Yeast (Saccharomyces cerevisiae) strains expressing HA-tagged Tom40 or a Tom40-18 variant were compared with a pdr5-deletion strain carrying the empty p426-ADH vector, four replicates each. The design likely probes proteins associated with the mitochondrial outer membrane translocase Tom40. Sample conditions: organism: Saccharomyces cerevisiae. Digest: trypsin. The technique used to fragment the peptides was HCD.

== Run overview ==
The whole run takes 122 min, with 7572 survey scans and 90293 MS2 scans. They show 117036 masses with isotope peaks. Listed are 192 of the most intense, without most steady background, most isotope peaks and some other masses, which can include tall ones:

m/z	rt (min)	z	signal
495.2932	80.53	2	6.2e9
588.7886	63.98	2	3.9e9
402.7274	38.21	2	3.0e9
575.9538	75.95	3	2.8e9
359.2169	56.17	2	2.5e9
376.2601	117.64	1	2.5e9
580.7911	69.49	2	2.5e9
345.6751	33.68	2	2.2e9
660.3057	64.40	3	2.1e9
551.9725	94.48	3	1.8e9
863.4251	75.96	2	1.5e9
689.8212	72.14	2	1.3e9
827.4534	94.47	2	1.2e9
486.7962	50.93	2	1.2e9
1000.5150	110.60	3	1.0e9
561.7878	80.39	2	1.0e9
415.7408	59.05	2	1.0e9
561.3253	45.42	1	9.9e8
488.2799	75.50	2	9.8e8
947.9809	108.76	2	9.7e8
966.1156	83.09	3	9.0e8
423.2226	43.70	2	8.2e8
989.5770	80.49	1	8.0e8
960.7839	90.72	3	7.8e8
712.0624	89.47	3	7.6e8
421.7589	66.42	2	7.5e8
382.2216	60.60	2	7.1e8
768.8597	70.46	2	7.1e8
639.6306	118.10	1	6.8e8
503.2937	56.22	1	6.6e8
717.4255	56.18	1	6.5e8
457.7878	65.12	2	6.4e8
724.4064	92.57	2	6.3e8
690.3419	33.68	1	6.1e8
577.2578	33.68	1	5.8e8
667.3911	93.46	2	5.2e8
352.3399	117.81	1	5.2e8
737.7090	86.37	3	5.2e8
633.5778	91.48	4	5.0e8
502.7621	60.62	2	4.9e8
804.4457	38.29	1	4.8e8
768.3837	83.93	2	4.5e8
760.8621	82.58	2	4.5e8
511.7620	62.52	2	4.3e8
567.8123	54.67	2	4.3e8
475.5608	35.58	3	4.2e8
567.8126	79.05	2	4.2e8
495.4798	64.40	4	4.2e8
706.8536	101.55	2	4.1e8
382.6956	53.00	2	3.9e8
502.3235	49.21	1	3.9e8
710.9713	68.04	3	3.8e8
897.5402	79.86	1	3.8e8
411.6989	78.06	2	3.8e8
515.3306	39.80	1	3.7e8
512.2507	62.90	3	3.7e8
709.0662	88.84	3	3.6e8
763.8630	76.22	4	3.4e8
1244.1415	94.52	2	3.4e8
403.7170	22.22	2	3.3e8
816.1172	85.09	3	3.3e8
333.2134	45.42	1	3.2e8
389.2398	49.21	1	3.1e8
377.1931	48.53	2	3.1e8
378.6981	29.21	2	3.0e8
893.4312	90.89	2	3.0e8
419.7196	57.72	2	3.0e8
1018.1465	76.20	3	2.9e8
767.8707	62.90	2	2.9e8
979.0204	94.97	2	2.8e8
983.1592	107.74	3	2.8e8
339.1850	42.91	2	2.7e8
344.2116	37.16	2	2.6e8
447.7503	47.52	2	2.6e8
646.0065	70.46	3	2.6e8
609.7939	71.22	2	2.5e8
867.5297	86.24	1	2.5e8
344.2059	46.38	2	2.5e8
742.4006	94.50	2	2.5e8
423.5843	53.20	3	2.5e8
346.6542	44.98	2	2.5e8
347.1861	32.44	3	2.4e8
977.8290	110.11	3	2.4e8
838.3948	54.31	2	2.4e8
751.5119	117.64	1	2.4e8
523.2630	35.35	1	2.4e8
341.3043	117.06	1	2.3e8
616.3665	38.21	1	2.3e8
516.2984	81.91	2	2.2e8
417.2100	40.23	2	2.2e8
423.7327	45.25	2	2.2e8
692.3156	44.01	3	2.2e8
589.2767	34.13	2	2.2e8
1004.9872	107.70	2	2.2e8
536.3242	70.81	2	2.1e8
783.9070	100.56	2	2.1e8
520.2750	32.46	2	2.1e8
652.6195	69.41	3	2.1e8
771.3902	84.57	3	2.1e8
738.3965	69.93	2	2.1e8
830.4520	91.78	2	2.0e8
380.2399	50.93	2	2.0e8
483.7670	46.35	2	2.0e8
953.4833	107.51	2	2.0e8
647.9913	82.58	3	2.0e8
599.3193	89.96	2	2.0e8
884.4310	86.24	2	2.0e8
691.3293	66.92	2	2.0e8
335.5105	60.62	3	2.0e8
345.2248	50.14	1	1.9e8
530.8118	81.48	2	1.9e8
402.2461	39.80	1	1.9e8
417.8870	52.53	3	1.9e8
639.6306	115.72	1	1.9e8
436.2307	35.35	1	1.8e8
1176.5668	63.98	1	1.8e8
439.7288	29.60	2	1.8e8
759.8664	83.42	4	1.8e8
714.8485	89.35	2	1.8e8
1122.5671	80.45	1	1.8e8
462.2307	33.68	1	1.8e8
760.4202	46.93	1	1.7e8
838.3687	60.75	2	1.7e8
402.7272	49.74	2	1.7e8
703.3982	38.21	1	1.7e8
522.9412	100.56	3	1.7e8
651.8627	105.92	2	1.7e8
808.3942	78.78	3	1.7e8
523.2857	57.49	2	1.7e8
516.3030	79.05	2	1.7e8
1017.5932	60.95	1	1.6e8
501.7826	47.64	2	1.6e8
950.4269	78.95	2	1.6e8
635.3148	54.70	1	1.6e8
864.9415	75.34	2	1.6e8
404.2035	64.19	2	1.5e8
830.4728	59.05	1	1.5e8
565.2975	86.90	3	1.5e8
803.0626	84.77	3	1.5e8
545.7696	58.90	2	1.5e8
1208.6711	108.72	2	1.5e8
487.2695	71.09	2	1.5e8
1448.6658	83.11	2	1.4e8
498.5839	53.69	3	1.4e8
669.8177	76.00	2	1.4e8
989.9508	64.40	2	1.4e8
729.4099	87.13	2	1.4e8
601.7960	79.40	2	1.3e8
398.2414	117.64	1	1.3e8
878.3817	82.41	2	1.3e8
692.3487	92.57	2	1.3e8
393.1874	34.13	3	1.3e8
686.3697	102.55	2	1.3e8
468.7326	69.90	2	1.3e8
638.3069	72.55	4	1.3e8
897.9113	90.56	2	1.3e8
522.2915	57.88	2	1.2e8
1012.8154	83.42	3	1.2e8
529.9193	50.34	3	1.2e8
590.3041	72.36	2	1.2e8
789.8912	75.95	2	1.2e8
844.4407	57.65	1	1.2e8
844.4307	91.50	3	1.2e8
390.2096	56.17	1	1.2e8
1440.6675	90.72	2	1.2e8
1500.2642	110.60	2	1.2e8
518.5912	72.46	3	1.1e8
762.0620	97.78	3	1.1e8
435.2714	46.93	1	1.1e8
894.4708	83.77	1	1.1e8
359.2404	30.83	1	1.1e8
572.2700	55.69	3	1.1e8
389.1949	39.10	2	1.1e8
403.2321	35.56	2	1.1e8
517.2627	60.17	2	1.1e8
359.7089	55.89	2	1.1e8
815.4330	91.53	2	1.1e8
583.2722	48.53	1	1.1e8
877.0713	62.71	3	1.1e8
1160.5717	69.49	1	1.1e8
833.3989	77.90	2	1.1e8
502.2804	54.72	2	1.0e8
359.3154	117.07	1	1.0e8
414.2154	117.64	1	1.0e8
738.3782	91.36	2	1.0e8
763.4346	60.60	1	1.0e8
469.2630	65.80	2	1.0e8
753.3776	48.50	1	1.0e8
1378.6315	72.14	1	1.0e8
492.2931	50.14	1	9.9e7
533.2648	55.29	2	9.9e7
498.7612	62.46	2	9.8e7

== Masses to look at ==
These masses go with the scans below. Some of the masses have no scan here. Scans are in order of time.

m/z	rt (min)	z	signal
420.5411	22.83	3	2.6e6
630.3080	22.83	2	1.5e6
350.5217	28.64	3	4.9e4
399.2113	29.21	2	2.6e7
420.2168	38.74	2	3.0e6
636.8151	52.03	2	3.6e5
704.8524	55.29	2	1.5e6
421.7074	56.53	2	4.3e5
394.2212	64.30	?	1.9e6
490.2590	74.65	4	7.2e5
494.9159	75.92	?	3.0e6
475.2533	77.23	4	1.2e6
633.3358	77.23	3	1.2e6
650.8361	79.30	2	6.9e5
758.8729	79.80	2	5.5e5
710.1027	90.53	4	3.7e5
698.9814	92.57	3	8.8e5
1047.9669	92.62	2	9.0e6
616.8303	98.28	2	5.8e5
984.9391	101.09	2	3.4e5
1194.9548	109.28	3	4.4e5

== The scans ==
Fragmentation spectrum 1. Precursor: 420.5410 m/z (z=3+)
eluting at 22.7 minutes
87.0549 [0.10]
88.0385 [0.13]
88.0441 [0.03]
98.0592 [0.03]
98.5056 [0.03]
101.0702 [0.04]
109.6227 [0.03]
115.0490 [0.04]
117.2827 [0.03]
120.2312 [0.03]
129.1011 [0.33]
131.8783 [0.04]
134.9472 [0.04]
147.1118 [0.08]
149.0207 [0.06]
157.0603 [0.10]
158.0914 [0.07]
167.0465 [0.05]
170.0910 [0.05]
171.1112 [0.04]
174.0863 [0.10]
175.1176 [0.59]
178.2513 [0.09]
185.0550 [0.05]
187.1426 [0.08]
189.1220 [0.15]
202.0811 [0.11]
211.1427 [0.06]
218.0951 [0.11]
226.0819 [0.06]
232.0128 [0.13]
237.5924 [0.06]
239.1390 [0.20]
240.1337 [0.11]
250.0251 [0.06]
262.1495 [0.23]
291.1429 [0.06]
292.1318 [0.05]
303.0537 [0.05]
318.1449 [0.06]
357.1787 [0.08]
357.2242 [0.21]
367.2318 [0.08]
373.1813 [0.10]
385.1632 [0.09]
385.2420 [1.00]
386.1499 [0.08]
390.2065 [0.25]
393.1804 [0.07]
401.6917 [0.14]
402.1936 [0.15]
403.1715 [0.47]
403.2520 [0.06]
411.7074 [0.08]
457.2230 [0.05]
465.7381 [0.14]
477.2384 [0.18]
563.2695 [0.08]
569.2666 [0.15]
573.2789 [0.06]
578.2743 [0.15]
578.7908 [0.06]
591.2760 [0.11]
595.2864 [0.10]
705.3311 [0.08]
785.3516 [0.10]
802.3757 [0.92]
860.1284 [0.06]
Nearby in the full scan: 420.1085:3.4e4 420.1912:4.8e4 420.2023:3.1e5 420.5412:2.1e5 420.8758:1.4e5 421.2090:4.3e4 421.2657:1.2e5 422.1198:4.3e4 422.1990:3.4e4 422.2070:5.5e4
Interpreted peaks: 175.1176: y1 +R, 262.1495: y2 +S, 390.2065: y3 +Q, 477.2384: y4 +S, 591.2760: y5 +N, 802.3757: y7 +PN, 401.6917: y7 2+, 465.7381: y8 2+ +K, 573.2789: y10 2+ +SQ, 202.0811: b2 +NS, 158.0914: y1-NH3, 373.1813: y3-NH3, 785.3516: y7-NH3, 393.1804: y7-NH3 2+, 457.2230: y8-NH3 2+, 185.0550: b2-NH3, 87.0549: a1, 174.0863: a2, 101.0702: immonium Q
Hits:
1) NSQKPNNSQSR | 99%

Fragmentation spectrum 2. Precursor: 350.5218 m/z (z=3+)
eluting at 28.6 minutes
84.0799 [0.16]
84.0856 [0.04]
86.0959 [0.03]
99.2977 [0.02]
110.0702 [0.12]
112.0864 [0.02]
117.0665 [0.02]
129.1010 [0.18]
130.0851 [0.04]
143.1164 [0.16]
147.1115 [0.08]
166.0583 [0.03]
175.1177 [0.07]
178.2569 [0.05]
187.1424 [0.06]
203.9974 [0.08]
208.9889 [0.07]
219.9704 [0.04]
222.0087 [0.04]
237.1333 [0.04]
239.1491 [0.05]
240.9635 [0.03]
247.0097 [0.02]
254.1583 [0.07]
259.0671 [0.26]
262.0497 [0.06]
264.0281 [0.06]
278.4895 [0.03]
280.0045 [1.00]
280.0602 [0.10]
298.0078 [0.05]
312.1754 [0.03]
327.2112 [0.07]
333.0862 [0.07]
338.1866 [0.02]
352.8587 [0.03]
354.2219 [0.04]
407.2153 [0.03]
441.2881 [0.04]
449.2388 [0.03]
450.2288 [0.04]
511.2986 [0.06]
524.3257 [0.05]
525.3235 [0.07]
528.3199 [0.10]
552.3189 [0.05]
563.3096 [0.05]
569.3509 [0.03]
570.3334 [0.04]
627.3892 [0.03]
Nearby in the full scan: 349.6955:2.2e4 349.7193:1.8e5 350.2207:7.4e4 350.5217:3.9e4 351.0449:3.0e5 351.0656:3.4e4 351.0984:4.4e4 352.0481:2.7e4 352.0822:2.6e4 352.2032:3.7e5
Interpreted peaks: 175.1177: y1 +R, 312.1754: y2 +H, 449.2388: y3 +H, 407.2153: y6 2+ +HVQ, 237.1333: b2 +HV, 110.0702: immonium H, 112.0864: immonium R-NH3
Hits:
1) HVHVQHHR | 90%

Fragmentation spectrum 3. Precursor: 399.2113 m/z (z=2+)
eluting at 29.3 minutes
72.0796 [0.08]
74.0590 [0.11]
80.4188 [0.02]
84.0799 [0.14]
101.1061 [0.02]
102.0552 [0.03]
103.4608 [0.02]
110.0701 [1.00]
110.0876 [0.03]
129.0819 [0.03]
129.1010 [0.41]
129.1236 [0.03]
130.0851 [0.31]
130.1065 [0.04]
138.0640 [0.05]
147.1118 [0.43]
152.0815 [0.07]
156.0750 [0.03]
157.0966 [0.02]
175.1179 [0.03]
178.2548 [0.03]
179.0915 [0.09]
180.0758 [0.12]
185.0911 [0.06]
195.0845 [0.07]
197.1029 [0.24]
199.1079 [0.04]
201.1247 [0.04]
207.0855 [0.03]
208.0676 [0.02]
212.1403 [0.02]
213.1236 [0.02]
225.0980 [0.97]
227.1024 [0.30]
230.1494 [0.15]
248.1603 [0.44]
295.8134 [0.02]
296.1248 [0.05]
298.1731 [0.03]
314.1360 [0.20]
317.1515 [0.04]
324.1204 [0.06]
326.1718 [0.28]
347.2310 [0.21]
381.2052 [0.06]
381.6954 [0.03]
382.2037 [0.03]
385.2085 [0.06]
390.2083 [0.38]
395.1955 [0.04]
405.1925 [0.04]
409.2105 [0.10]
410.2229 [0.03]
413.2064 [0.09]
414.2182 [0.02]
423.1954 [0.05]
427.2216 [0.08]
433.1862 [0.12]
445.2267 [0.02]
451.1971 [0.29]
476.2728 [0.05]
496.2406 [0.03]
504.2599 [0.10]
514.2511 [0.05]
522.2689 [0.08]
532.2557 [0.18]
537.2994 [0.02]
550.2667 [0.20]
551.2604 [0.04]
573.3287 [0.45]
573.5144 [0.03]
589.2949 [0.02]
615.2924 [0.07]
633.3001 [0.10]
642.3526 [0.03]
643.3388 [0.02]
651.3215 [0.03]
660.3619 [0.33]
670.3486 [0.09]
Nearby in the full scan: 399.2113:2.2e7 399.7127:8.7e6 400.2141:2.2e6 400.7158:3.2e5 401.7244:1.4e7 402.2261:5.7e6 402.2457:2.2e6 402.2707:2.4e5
Interpreted peaks: 147.1118: y1 +K, 248.1603: y2 +T, 347.2310: y3 +V, 476.2728: y4 +E, 573.3287: y5 +P, 660.3619: y6 +S, 225.0980: b2 +HS, 451.1971: b4 +PE, 550.2667: b5 +V, 651.3215: b6 +T, 130.0851: y1-NH3, 230.1494: y2-H2O, 642.3526: y6-H2O, 643.3388: y6-NH3, 207.0855: b2-H2O, 433.1862: b4-H2O, 532.2557: b5-H2O, 633.3001: b6-H2O, 317.1515: b6-H2O 2+, 197.1029: a2, 522.2689: a5, 390.2083: parent-H2O 2+, 199.1079: int(PE-CO), 201.1247: int(VT), 227.1024: int(PE), 296.1248: int(SPE-H2O), 314.1360: int(SPE), 326.1718: int(PEV), 413.2064: int(SPEV), 427.2216: int(PEVT), 72.0796: immonium V, 102.0552: immonium E, 110.0701: immonium H
Hits:
1) HSPEVTK | 99%

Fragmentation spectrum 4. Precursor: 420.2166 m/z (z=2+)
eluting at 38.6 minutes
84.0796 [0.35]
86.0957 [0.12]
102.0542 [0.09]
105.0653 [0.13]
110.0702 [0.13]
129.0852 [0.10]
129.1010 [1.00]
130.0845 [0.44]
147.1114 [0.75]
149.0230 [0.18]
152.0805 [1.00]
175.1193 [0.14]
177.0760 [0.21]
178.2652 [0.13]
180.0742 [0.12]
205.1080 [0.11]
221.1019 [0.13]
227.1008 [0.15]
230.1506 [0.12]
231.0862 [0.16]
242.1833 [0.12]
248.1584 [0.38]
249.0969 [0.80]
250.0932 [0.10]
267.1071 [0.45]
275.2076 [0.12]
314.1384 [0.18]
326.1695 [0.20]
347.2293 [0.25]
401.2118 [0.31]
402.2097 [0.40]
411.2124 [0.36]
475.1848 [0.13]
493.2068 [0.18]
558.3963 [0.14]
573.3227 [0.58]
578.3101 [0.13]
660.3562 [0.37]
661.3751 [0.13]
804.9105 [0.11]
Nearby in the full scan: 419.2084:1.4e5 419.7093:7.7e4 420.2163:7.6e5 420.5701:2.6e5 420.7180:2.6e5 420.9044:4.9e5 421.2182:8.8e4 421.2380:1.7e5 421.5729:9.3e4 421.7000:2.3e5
Relative to scan 3, the neutral mass is about 42.01 Da heavier. Recurring here: scan 3's y1, y2, y3, y5 and y6. Moved by the same mass: that scan's b2 to 267.1071, b4 to 493.2068.
Interpreted peaks: 147.1114: y1 +K, 248.1584: y2 +T, 347.2293: y3 +V, 573.3227: y5 +PE, 660.3562: y6 +S, 180.0742: b1 +[+42.0106]-H, 267.1071: b2 +S, 493.2068: b4 +PE, 129.1010: y1-H2O, 130.0845: y1-NH3, 230.1506: y2-H2O, 249.0969: b2-H2O, 475.1848: b4-H2O, 152.0805: a1, 411.2124: parent-H2O 2+, 227.1008: int(PE), 326.1695: int(PEV), 84.0796: immonium K-NH3, 102.0542: immonium E, 110.0702: immonium H
Hits:
1) [+42.0106]-HSPEVTK | 90%

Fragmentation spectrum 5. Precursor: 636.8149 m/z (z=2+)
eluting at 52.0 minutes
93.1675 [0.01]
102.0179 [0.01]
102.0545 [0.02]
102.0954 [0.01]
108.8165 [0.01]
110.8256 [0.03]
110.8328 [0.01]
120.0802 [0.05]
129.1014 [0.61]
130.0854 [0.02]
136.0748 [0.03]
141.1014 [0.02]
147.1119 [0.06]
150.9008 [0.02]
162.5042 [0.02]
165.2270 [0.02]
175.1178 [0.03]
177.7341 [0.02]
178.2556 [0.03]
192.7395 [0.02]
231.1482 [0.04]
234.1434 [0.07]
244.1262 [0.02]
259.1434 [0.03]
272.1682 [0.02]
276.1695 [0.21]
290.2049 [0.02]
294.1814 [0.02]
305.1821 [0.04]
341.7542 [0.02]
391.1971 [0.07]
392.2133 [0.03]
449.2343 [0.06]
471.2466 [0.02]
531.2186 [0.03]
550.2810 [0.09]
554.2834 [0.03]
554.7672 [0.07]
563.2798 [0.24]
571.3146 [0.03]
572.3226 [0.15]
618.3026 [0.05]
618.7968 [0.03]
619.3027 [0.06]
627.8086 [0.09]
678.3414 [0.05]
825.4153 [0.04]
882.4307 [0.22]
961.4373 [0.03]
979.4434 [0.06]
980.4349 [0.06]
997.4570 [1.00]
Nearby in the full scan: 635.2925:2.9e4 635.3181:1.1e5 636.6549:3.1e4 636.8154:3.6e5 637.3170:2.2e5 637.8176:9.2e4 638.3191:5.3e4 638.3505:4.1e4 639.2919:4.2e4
Interpreted peaks: 147.1119: y1 +K, 234.1434: y2 +S, 305.1821: y3 +A, 392.2133: y4 +S, 449.2343: y5 +G, 550.2810: y6 +T, 678.3414: y7 +Q, 825.4153: y8 +F, 882.4307: y9 +G, 997.4570: y10 +N[+0.9840], 563.2798: y11 2+ +K, 276.1695: b2 +FK, 391.1971: b3 +N[+0.9840], 129.1014: y1-H2O, 130.0854: y1-NH3, 979.4434: y10-H2O, 980.4349: y10-NH3, 259.1434: b2-NH3, 627.8086: parent-H2O 2+, 120.0802: immonium F
Hits:
1) FKN[+0.9840]GFQTGSASK | 99%

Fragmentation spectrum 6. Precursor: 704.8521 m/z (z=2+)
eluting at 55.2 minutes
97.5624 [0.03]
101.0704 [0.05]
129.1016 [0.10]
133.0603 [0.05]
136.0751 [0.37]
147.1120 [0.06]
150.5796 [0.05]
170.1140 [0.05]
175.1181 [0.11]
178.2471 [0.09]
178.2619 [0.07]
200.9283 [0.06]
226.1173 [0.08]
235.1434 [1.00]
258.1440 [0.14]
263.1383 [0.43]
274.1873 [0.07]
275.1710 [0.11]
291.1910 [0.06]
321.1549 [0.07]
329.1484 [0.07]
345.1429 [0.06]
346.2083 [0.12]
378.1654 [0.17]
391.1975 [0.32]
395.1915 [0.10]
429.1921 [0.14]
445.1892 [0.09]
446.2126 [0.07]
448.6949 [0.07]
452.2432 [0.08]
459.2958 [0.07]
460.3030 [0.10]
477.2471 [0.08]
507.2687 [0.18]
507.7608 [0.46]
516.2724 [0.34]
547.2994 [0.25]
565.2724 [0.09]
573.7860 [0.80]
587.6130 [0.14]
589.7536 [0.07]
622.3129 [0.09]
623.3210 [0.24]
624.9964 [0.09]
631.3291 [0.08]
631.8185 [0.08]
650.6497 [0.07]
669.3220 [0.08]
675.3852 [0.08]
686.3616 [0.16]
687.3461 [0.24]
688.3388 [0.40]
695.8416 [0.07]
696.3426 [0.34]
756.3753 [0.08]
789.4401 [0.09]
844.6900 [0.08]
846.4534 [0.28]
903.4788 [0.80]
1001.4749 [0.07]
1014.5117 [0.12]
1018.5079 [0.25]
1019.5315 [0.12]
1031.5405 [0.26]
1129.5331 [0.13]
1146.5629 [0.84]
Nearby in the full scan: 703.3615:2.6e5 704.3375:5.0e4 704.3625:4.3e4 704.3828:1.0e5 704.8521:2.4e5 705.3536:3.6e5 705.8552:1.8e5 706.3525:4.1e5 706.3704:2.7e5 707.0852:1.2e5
Interpreted peaks: 391.1975: y4, 547.2994: y5 +R, 789.4401: y7 +NK, 846.4534: y8 +G, 903.4788: y9 +G, 452.2432: y9 2+, 1031.5405: y10 +Q, 516.2724: y10 2+, 1146.5629: y11 +D, 573.7860: y11 2+, 623.3210: y12 2+ +V, 263.1383: b2 +YV, 378.1654: b3 +D, 1018.5079: b9, 622.3129: b12 2+ +PGA, 1014.5117: y10-NH3, 507.7608: y10-NH3 2+, 1129.5331: y11-NH3, 565.2724: y11-NH3 2+, 1001.4749: b9-NH3, 235.1434: a2, 695.8416: parent-H2O 2+, 696.3426: parent-NH3 2+, 226.1173: int(PGA), 101.0704: immonium Q, 136.0751: immonium Y
Hits:
1) YVDQGGNKRPGAF | 99%

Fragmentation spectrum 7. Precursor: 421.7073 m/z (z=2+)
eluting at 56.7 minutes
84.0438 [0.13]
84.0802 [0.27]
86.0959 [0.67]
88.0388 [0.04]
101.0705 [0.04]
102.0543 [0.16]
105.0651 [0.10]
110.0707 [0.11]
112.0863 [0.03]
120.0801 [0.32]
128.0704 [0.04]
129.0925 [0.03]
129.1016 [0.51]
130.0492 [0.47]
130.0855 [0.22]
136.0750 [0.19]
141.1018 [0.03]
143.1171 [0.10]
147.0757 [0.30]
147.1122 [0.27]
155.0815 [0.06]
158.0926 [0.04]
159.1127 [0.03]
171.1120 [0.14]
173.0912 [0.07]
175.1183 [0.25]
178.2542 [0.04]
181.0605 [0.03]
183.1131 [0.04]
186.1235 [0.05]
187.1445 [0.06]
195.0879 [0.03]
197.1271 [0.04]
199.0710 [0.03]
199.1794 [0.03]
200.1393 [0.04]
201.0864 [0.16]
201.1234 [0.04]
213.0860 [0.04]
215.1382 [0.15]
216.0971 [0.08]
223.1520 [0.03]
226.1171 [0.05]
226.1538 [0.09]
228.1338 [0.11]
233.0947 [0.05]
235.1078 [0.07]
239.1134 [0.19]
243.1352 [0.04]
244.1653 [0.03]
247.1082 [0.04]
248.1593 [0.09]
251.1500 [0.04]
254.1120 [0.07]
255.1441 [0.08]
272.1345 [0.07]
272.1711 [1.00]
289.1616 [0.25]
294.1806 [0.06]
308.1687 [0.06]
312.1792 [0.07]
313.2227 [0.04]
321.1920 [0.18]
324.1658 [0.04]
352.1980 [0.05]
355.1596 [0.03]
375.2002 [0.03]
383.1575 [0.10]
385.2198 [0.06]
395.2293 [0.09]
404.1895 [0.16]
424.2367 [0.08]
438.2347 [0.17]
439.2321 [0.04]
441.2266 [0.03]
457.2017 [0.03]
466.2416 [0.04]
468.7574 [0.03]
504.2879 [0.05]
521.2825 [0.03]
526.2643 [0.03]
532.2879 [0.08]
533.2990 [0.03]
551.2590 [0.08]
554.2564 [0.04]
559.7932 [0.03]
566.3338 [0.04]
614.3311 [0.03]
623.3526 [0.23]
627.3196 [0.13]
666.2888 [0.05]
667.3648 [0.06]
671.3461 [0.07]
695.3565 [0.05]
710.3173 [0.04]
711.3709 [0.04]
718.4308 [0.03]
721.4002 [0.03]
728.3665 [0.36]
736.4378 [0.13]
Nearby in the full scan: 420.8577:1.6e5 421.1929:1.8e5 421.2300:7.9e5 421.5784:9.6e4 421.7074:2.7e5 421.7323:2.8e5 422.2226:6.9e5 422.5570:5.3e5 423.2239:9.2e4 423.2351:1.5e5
Interpreted peaks: 147.1122: y1 +K, 248.1593: y2 +T, 395.2293: y3 +F, 526.2643: y4 +M, 627.3196: y5 +T, 216.0971: b2 +SQ, 129.1016: y1-H2O, 130.0855: y1-NH3, 199.0710: b2-NH3, 84.0438: immonium Q-NH3, 84.0802: immonium K-NH3, 101.0705: immonium Q, 120.0801: immonium F
Hits:
1) SQTMFTK | 90%

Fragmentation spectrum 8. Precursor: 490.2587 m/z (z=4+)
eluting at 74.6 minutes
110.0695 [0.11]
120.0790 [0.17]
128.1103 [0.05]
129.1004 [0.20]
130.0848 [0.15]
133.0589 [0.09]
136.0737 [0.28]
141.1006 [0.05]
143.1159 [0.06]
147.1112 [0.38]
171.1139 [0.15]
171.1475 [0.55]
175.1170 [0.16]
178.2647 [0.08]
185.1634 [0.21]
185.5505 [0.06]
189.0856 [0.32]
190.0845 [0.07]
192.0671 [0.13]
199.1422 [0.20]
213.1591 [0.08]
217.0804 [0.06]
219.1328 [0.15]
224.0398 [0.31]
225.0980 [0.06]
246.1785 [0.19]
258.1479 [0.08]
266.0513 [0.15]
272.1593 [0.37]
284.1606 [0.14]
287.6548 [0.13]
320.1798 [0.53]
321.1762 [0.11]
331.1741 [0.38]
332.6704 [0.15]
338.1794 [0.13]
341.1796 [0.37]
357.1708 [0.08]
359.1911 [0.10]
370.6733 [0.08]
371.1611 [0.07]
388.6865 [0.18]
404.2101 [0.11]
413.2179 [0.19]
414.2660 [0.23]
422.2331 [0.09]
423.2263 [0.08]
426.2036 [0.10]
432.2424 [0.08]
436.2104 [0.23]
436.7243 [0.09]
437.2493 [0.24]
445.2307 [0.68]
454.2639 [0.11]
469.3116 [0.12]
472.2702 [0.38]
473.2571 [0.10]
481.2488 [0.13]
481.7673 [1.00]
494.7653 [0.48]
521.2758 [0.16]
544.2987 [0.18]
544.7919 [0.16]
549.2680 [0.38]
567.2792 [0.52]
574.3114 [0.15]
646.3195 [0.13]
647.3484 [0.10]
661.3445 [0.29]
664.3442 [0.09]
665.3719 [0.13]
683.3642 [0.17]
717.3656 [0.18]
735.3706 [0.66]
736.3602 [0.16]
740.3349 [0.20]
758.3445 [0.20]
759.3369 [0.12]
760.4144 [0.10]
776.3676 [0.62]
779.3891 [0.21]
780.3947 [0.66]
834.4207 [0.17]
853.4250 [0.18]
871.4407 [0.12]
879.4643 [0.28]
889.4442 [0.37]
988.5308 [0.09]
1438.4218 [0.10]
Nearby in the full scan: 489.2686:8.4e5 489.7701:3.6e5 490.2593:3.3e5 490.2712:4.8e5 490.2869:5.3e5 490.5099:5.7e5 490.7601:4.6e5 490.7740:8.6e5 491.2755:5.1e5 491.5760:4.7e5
Interpreted peaks: 175.1170: y1 +R, 338.1794: y2 +Y, 437.2493: y3 +V, 219.1328: y3 2+, 574.3114: y4 +H, 287.6548: y4 2+, 661.3445: y5 +S, 331.1741: y5 2+, 776.3676: y6 +D, 388.6865: y6 2+, 889.4442: y7 +I, 445.2307: y7 2+, 988.5308: y8 +V, 494.7653: y8 2+, 544.2987: y9 2+ +V, 665.3719: y11 2+ +EI, 258.1479: b2 +EK, 758.3445: b6, 871.4407: b7 +I, 436.2104: b7 2+, 759.3369: y6-NH3, 436.7243: y7-NH3 2+, 740.3349: b6-H2O, 370.6733: b6-H2O 2+, 371.1611: b6-NH3 2+, 853.4250: b7-H2O, 110.0695: immonium H, 120.0790: immonium F, 136.0737: immonium Y
Hits:
1) EKHFSEIVVIDSHVYR | 99%

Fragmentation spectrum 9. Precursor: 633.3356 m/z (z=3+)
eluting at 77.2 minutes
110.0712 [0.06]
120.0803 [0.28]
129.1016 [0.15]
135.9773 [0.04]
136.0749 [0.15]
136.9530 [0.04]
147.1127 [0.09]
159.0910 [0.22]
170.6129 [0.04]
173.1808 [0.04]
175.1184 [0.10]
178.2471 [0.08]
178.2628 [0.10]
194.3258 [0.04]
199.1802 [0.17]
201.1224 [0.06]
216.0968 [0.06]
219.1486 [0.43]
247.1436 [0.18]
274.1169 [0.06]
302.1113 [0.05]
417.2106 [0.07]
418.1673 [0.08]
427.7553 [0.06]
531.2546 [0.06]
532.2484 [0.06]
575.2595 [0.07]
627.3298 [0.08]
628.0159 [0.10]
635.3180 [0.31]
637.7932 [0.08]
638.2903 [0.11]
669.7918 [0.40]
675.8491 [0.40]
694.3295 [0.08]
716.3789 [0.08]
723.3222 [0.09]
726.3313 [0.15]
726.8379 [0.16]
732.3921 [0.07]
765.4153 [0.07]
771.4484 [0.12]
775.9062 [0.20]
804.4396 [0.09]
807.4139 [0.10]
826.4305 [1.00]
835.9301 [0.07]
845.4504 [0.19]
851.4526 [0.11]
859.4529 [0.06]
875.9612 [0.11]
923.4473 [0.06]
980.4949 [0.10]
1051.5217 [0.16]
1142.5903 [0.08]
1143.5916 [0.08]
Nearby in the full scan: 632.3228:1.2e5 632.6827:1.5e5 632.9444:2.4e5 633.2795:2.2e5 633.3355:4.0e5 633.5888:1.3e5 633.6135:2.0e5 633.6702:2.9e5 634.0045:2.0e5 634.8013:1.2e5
Interpreted peaks: 175.1184: y1 +R, 635.3180: y5, 845.4504: y7 +PI, 675.8491: y11 2+, 732.3921: y12 2+ +L, 775.9062: y13 2+ +S, 826.4305: y14 2+ +T, 875.9612: y15 2+ +V, 247.1436: b2 +FV, 417.2106: b4-H2O, 219.1486: a2, 201.1224: int(VT), 716.3789: int(PHRDPI), 110.0712: immonium H, 120.0803: immonium F
Hits:
1) FVTSLPHRDPIPFSER | 99%

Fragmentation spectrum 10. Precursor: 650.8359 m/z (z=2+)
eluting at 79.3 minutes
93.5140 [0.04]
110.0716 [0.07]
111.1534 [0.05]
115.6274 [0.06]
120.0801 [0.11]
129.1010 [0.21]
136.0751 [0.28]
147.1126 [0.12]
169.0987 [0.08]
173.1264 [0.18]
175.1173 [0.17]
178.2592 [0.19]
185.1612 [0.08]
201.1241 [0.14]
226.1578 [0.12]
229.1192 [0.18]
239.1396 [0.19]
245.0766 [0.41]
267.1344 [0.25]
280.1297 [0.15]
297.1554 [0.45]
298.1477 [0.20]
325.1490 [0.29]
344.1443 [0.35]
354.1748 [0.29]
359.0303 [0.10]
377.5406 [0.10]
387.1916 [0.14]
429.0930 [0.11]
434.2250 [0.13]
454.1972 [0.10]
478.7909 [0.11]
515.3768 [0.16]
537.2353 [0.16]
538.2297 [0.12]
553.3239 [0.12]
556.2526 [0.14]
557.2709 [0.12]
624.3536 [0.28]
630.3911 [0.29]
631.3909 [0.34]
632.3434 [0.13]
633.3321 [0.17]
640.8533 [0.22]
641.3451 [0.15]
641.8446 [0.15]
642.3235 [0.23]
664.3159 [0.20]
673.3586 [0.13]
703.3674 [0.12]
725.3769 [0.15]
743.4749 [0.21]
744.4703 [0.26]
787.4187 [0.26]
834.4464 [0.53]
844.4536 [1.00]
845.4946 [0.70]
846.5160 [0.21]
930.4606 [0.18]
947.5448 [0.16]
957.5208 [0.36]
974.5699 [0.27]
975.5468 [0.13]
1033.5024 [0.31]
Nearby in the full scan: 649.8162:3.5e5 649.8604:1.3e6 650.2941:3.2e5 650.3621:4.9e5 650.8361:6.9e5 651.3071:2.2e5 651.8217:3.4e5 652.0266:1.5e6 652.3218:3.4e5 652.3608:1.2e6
Interpreted peaks: 175.1173: y1 +R, 553.3239: y4 +LHQ, 624.3536: y5 +A, 787.4187: y6 +Y, 844.4536: y7 +G, 957.5208: y8 +I, 245.0766: b2 +ED, 344.1443: b3 +V, 642.3235: parent-NH3 2+, 110.0716: immonium H, 136.0751: immonium Y
Hits:
1) EDVIGYALHQR | 99%

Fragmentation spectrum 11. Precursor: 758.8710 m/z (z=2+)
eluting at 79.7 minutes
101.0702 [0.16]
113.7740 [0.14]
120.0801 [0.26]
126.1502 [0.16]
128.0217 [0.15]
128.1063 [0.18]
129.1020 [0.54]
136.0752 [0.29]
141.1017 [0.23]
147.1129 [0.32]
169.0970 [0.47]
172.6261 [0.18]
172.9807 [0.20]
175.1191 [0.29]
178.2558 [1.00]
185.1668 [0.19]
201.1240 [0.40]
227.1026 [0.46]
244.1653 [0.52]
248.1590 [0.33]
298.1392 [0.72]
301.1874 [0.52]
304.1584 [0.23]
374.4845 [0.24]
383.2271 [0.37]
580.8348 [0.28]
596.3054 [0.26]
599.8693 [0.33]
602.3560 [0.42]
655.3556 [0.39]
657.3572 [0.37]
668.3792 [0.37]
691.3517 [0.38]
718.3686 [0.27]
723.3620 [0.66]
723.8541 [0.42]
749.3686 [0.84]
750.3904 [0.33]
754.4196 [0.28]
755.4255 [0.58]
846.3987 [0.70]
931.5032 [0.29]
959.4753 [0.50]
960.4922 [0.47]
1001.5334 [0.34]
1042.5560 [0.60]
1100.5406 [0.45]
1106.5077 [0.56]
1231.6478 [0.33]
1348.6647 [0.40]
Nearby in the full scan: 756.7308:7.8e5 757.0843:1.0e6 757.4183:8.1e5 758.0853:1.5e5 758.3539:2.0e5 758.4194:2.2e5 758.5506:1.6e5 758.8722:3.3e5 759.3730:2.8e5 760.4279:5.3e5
Interpreted peaks: 147.1129: y1 +K, 248.1590: y2 +T, 596.3054: y5 +QGY, 846.3987: y7 +SY, 959.4753: y8 +L, 1348.6647: y11 +EIM[+15.9949], 723.3620: y12 2+ +P, 169.0970: b2 +AP, 298.1392: b3 +E, 1106.5077: b10, 129.1020: y1-H2O, 691.3517: y12-CH4SO 2+, 141.1017: a2, 101.0702: immonium Q, 136.0752: immonium Y
Hits:
1) APEIM[+15.9949]LSYQGYTK | 99%

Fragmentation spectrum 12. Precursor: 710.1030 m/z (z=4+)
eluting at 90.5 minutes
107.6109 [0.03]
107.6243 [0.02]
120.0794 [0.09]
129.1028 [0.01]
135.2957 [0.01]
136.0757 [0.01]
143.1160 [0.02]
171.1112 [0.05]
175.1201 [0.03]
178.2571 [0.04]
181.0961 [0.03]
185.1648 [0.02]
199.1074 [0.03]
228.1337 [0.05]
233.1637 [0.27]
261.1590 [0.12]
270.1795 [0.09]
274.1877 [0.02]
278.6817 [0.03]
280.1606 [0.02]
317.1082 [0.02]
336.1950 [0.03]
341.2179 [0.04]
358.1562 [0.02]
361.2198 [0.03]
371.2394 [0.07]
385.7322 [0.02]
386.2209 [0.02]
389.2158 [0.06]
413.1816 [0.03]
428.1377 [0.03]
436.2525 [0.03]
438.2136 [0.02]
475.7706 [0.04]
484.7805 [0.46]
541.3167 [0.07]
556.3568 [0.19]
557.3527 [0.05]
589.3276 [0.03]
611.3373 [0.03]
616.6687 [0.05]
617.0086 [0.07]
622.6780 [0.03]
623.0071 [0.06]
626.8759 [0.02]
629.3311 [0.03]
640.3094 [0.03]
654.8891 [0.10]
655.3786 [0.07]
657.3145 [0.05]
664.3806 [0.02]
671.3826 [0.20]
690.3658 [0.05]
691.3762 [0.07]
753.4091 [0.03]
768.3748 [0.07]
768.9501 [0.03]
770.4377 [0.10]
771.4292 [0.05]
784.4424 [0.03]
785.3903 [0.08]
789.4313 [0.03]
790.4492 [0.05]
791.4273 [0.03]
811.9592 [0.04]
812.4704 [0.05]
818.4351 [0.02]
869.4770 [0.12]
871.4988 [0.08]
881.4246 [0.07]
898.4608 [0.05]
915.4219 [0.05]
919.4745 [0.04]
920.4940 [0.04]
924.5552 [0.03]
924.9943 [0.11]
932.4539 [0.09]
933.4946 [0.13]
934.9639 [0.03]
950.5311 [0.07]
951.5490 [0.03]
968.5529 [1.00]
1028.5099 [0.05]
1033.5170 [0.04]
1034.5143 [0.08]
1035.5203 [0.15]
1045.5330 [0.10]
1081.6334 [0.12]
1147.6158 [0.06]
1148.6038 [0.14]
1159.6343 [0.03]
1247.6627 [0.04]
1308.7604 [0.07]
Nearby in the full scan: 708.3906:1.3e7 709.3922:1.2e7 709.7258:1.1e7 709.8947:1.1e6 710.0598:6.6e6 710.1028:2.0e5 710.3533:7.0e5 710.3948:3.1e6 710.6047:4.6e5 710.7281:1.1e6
Interpreted peaks: 175.1201: y1 +R, 274.1877: y2 +V, 361.2198: y3 +S, 589.3276: y5 +EV, 690.3658: y6 +T, 789.4313: y7 +V, 1033.5170: y9 +DE, 640.3094: b17 3+, 771.4292: y7-H2O, 386.2209: y7-H2O 2+, 120.0794: immonium F, 1034.5143: y9 isotope
Hits:
1) NEDNDEVSDKFKGIVLDEVTEVSVR selected as M+1 | 55%
2) another sequence or form | 45%

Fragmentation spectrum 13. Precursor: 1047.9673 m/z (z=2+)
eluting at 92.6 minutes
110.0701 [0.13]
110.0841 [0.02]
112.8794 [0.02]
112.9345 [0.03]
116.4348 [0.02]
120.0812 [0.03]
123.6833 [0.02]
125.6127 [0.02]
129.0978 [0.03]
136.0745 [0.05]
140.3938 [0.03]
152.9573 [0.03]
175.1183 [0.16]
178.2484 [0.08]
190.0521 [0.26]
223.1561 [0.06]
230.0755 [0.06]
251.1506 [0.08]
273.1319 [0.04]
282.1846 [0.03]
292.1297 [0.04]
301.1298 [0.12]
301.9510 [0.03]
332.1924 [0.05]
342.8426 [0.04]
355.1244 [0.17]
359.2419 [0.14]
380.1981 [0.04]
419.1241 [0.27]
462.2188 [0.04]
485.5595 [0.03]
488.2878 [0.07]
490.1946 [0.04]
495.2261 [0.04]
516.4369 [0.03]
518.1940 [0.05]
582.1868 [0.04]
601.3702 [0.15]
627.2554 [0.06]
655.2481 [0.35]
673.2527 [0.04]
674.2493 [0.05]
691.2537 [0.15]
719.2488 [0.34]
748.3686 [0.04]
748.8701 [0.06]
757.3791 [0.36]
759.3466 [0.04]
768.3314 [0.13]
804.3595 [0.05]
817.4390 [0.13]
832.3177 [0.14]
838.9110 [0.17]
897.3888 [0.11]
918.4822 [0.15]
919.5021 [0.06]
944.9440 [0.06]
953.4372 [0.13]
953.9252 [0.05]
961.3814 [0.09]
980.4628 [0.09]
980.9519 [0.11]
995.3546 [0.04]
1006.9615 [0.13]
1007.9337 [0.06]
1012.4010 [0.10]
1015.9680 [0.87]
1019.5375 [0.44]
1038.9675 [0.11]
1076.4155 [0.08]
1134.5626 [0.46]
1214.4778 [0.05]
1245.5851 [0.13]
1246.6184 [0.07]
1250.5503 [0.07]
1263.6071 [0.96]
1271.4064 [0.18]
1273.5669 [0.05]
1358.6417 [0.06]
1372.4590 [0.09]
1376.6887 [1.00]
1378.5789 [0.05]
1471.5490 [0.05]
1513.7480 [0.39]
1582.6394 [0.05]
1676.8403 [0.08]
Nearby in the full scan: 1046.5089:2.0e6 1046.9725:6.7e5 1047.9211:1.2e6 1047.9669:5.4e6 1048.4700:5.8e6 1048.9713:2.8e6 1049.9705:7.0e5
Interpreted peaks: 175.1183: y1 +R, 359.2419: y3 +AL, 488.2878: y4 +E, 601.3702: y5 +L, 817.4390: y7 +SE, 918.4822: y8 +T, 1019.5375: y9 +T, 1134.5626: y10 +D, 1263.6071: y11 +E, 1376.6887: y12 +L, 1513.7480: y13 +H, 757.3791: y13 2+, 1676.8403: y14 +Y, 838.9110: y14 2+, 953.4372: y16 2+ +ND, 190.0521: b1 +[+42.0106]-M[+15.9949], 419.1241: b3 +ND, 582.1868: b4 +Y, 719.2488: b5 +H, 832.3177: b6 +L, 961.3814: b7 +E, 1076.4155: b8 +D, 1245.5851: y11-H2O, 748.3686: y13-H2O 2+, 748.8701: y13-NH3 2+, 944.9440: y16-NH3 2+, 355.1244: b3-CH4SO, 655.2481: b5-CH4SO, 768.3314: b6-CH4SO, 1012.4010: b8-CH4SO, 674.2493: b11-H2O 2+, 691.2537: a5, 1015.9680: parent-CH4SO 2+, 1038.9675: parent-H2O 2+, 223.1561: int(HL-CO), 230.0755: int(ND), 251.1506: int(HL), 301.1298: int(YH), 110.0701: immonium H, 136.0745: immonium Y
Hits:
1) [+42.0106]-M[+15.9949]NDYHLEDTTSELEALR | 99%

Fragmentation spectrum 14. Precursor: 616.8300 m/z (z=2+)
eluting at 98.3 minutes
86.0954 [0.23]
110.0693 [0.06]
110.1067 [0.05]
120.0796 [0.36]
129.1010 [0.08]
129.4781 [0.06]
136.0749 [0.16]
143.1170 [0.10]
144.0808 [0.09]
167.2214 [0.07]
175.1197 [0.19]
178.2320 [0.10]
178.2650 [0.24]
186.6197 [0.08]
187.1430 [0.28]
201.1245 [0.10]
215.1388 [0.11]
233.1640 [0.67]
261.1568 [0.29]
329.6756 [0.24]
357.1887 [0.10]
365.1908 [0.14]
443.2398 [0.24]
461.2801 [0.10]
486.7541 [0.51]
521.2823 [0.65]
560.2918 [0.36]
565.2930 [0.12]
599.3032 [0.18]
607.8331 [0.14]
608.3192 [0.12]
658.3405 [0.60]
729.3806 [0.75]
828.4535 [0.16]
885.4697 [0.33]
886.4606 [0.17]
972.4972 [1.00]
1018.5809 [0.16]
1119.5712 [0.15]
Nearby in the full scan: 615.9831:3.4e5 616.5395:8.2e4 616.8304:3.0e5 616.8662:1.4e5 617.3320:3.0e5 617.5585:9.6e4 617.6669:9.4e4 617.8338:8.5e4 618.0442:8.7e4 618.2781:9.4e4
Interpreted peaks: 175.1197: y1 +R, 521.2823: y5, 658.3405: y6 +H, 329.6756: y6 2+, 729.3806: y7 +A, 365.1908: y7 2+, 828.4535: y8 +V, 885.4697: y9 +G, 443.2398: y9 2+, 972.4972: y10 +S, 486.7541: y10 2+, 1119.5712: y11 +F, 560.2918: y11 2+, 261.1568: b2 +LF, 233.1640: a2, 607.8331: parent-H2O 2+, 608.3192: parent-NH3 2+, 86.0954: immonium L/I, 110.0693: immonium H, 120.0796: immonium F
Hits:
1) LFSGVAHGFAAR | 99%

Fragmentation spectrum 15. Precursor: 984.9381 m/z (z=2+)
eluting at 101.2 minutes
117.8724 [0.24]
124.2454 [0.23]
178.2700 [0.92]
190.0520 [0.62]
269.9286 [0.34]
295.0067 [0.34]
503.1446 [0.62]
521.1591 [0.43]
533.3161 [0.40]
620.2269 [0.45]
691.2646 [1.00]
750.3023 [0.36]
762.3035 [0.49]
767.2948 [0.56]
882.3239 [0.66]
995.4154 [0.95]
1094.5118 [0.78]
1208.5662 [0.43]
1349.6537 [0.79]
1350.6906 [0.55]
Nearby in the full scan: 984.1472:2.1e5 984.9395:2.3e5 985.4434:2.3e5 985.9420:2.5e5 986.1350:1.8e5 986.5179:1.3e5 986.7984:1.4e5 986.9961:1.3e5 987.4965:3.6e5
Interpreted peaks: 995.4154: y9, 1094.5118: y10 +V, 1349.6537: y13 +AAL, 190.0520: b1 +[+42.0106]-M[+15.9949], 521.1591: b4 +DSE, 620.2269: b5 +V, 691.2646: b6 +A, 762.3035: b7 +A, 750.3023: y7-NH3, 503.1446: b4-H2O
Hits:
1) [+42.0106]-M[+15.9949]DSEVAALVIDNGSGMC[+71.0371]K | 90%

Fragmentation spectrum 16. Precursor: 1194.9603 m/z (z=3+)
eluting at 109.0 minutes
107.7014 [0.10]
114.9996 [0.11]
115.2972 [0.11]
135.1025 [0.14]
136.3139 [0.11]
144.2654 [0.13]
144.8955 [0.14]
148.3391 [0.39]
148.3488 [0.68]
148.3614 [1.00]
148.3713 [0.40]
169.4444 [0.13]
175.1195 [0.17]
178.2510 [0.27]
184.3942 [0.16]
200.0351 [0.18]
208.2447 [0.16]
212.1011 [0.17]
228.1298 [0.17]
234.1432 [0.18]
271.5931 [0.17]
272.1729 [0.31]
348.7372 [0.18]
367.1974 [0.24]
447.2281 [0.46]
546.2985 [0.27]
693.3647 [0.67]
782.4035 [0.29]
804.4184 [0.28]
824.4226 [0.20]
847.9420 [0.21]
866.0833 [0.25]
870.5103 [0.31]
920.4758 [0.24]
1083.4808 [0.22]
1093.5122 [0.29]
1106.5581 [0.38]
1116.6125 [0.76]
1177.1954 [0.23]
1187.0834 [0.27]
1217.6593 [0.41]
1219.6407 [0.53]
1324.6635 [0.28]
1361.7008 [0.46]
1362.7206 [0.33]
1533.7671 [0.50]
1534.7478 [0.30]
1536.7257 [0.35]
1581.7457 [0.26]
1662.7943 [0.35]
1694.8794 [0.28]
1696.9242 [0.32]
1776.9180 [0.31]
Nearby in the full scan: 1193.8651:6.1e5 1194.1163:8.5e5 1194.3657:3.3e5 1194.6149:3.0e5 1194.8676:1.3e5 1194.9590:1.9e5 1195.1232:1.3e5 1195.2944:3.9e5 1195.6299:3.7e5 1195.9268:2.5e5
Interpreted peaks: 175.1195: y1 +R, 447.2281: y4 +TGN, 546.2985: y5 +V, 693.3647: y6 +F, 1116.6125: y10, 1217.6593: y11 +T, 1361.7008: y13 +GS, 1533.7671: y15 +GN[+0.9840], 1662.7943: y16 +E, 228.1298: b2 +NI, 1106.5581: b11, 1219.6407: b12 +I, 1694.8794: b16, 847.9420: b16 2+, 782.4035: b15-H2O 2+
Hits:
1) NISQAIDGHVAIFTNILLEGN[+0.9840]GSTPVQVFVTGNR | 90%

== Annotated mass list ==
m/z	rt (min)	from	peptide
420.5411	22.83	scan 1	NSQKPNNSQSR
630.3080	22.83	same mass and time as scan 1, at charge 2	NSQKPNNSQSR
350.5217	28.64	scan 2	HVHVQHHR
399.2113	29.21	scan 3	HSPEVTK
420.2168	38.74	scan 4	[+42.0106]-HSPEVTK
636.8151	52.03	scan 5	FKN[+0.9840]GFQTGSASK
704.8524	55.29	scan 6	YVDQGGNKRPGAF
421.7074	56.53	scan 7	SQTMFTK
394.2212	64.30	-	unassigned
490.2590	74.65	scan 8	EKHFSEIVVIDSHVYR
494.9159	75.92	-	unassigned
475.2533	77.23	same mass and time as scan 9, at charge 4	FVTSLPHRDPIPFSER
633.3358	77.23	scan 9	FVTSLPHRDPIPFSER
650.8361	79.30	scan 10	EDVIGYALHQR
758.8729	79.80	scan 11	APEIM[+15.9949]LSYQGYTK
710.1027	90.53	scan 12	NEDNDEVSDKFKGIVLDEVTEVSVR selected as M+1 (uncertain)
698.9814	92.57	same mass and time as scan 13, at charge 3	[+42.0106]-M[+15.9949]NDYHLEDTTSELEALR
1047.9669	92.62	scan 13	[+42.0106]-M[+15.9949]NDYHLEDTTSELEALR
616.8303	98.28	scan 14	LFSGVAHGFAAR
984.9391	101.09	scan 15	[+42.0106]-M[+15.9949]DSEVAALVIDNGSGMC[+71.0371]K
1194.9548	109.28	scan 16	NISQAIDGHVAIFTNILLEGN[+0.9840]GSTPVQVFVTGNR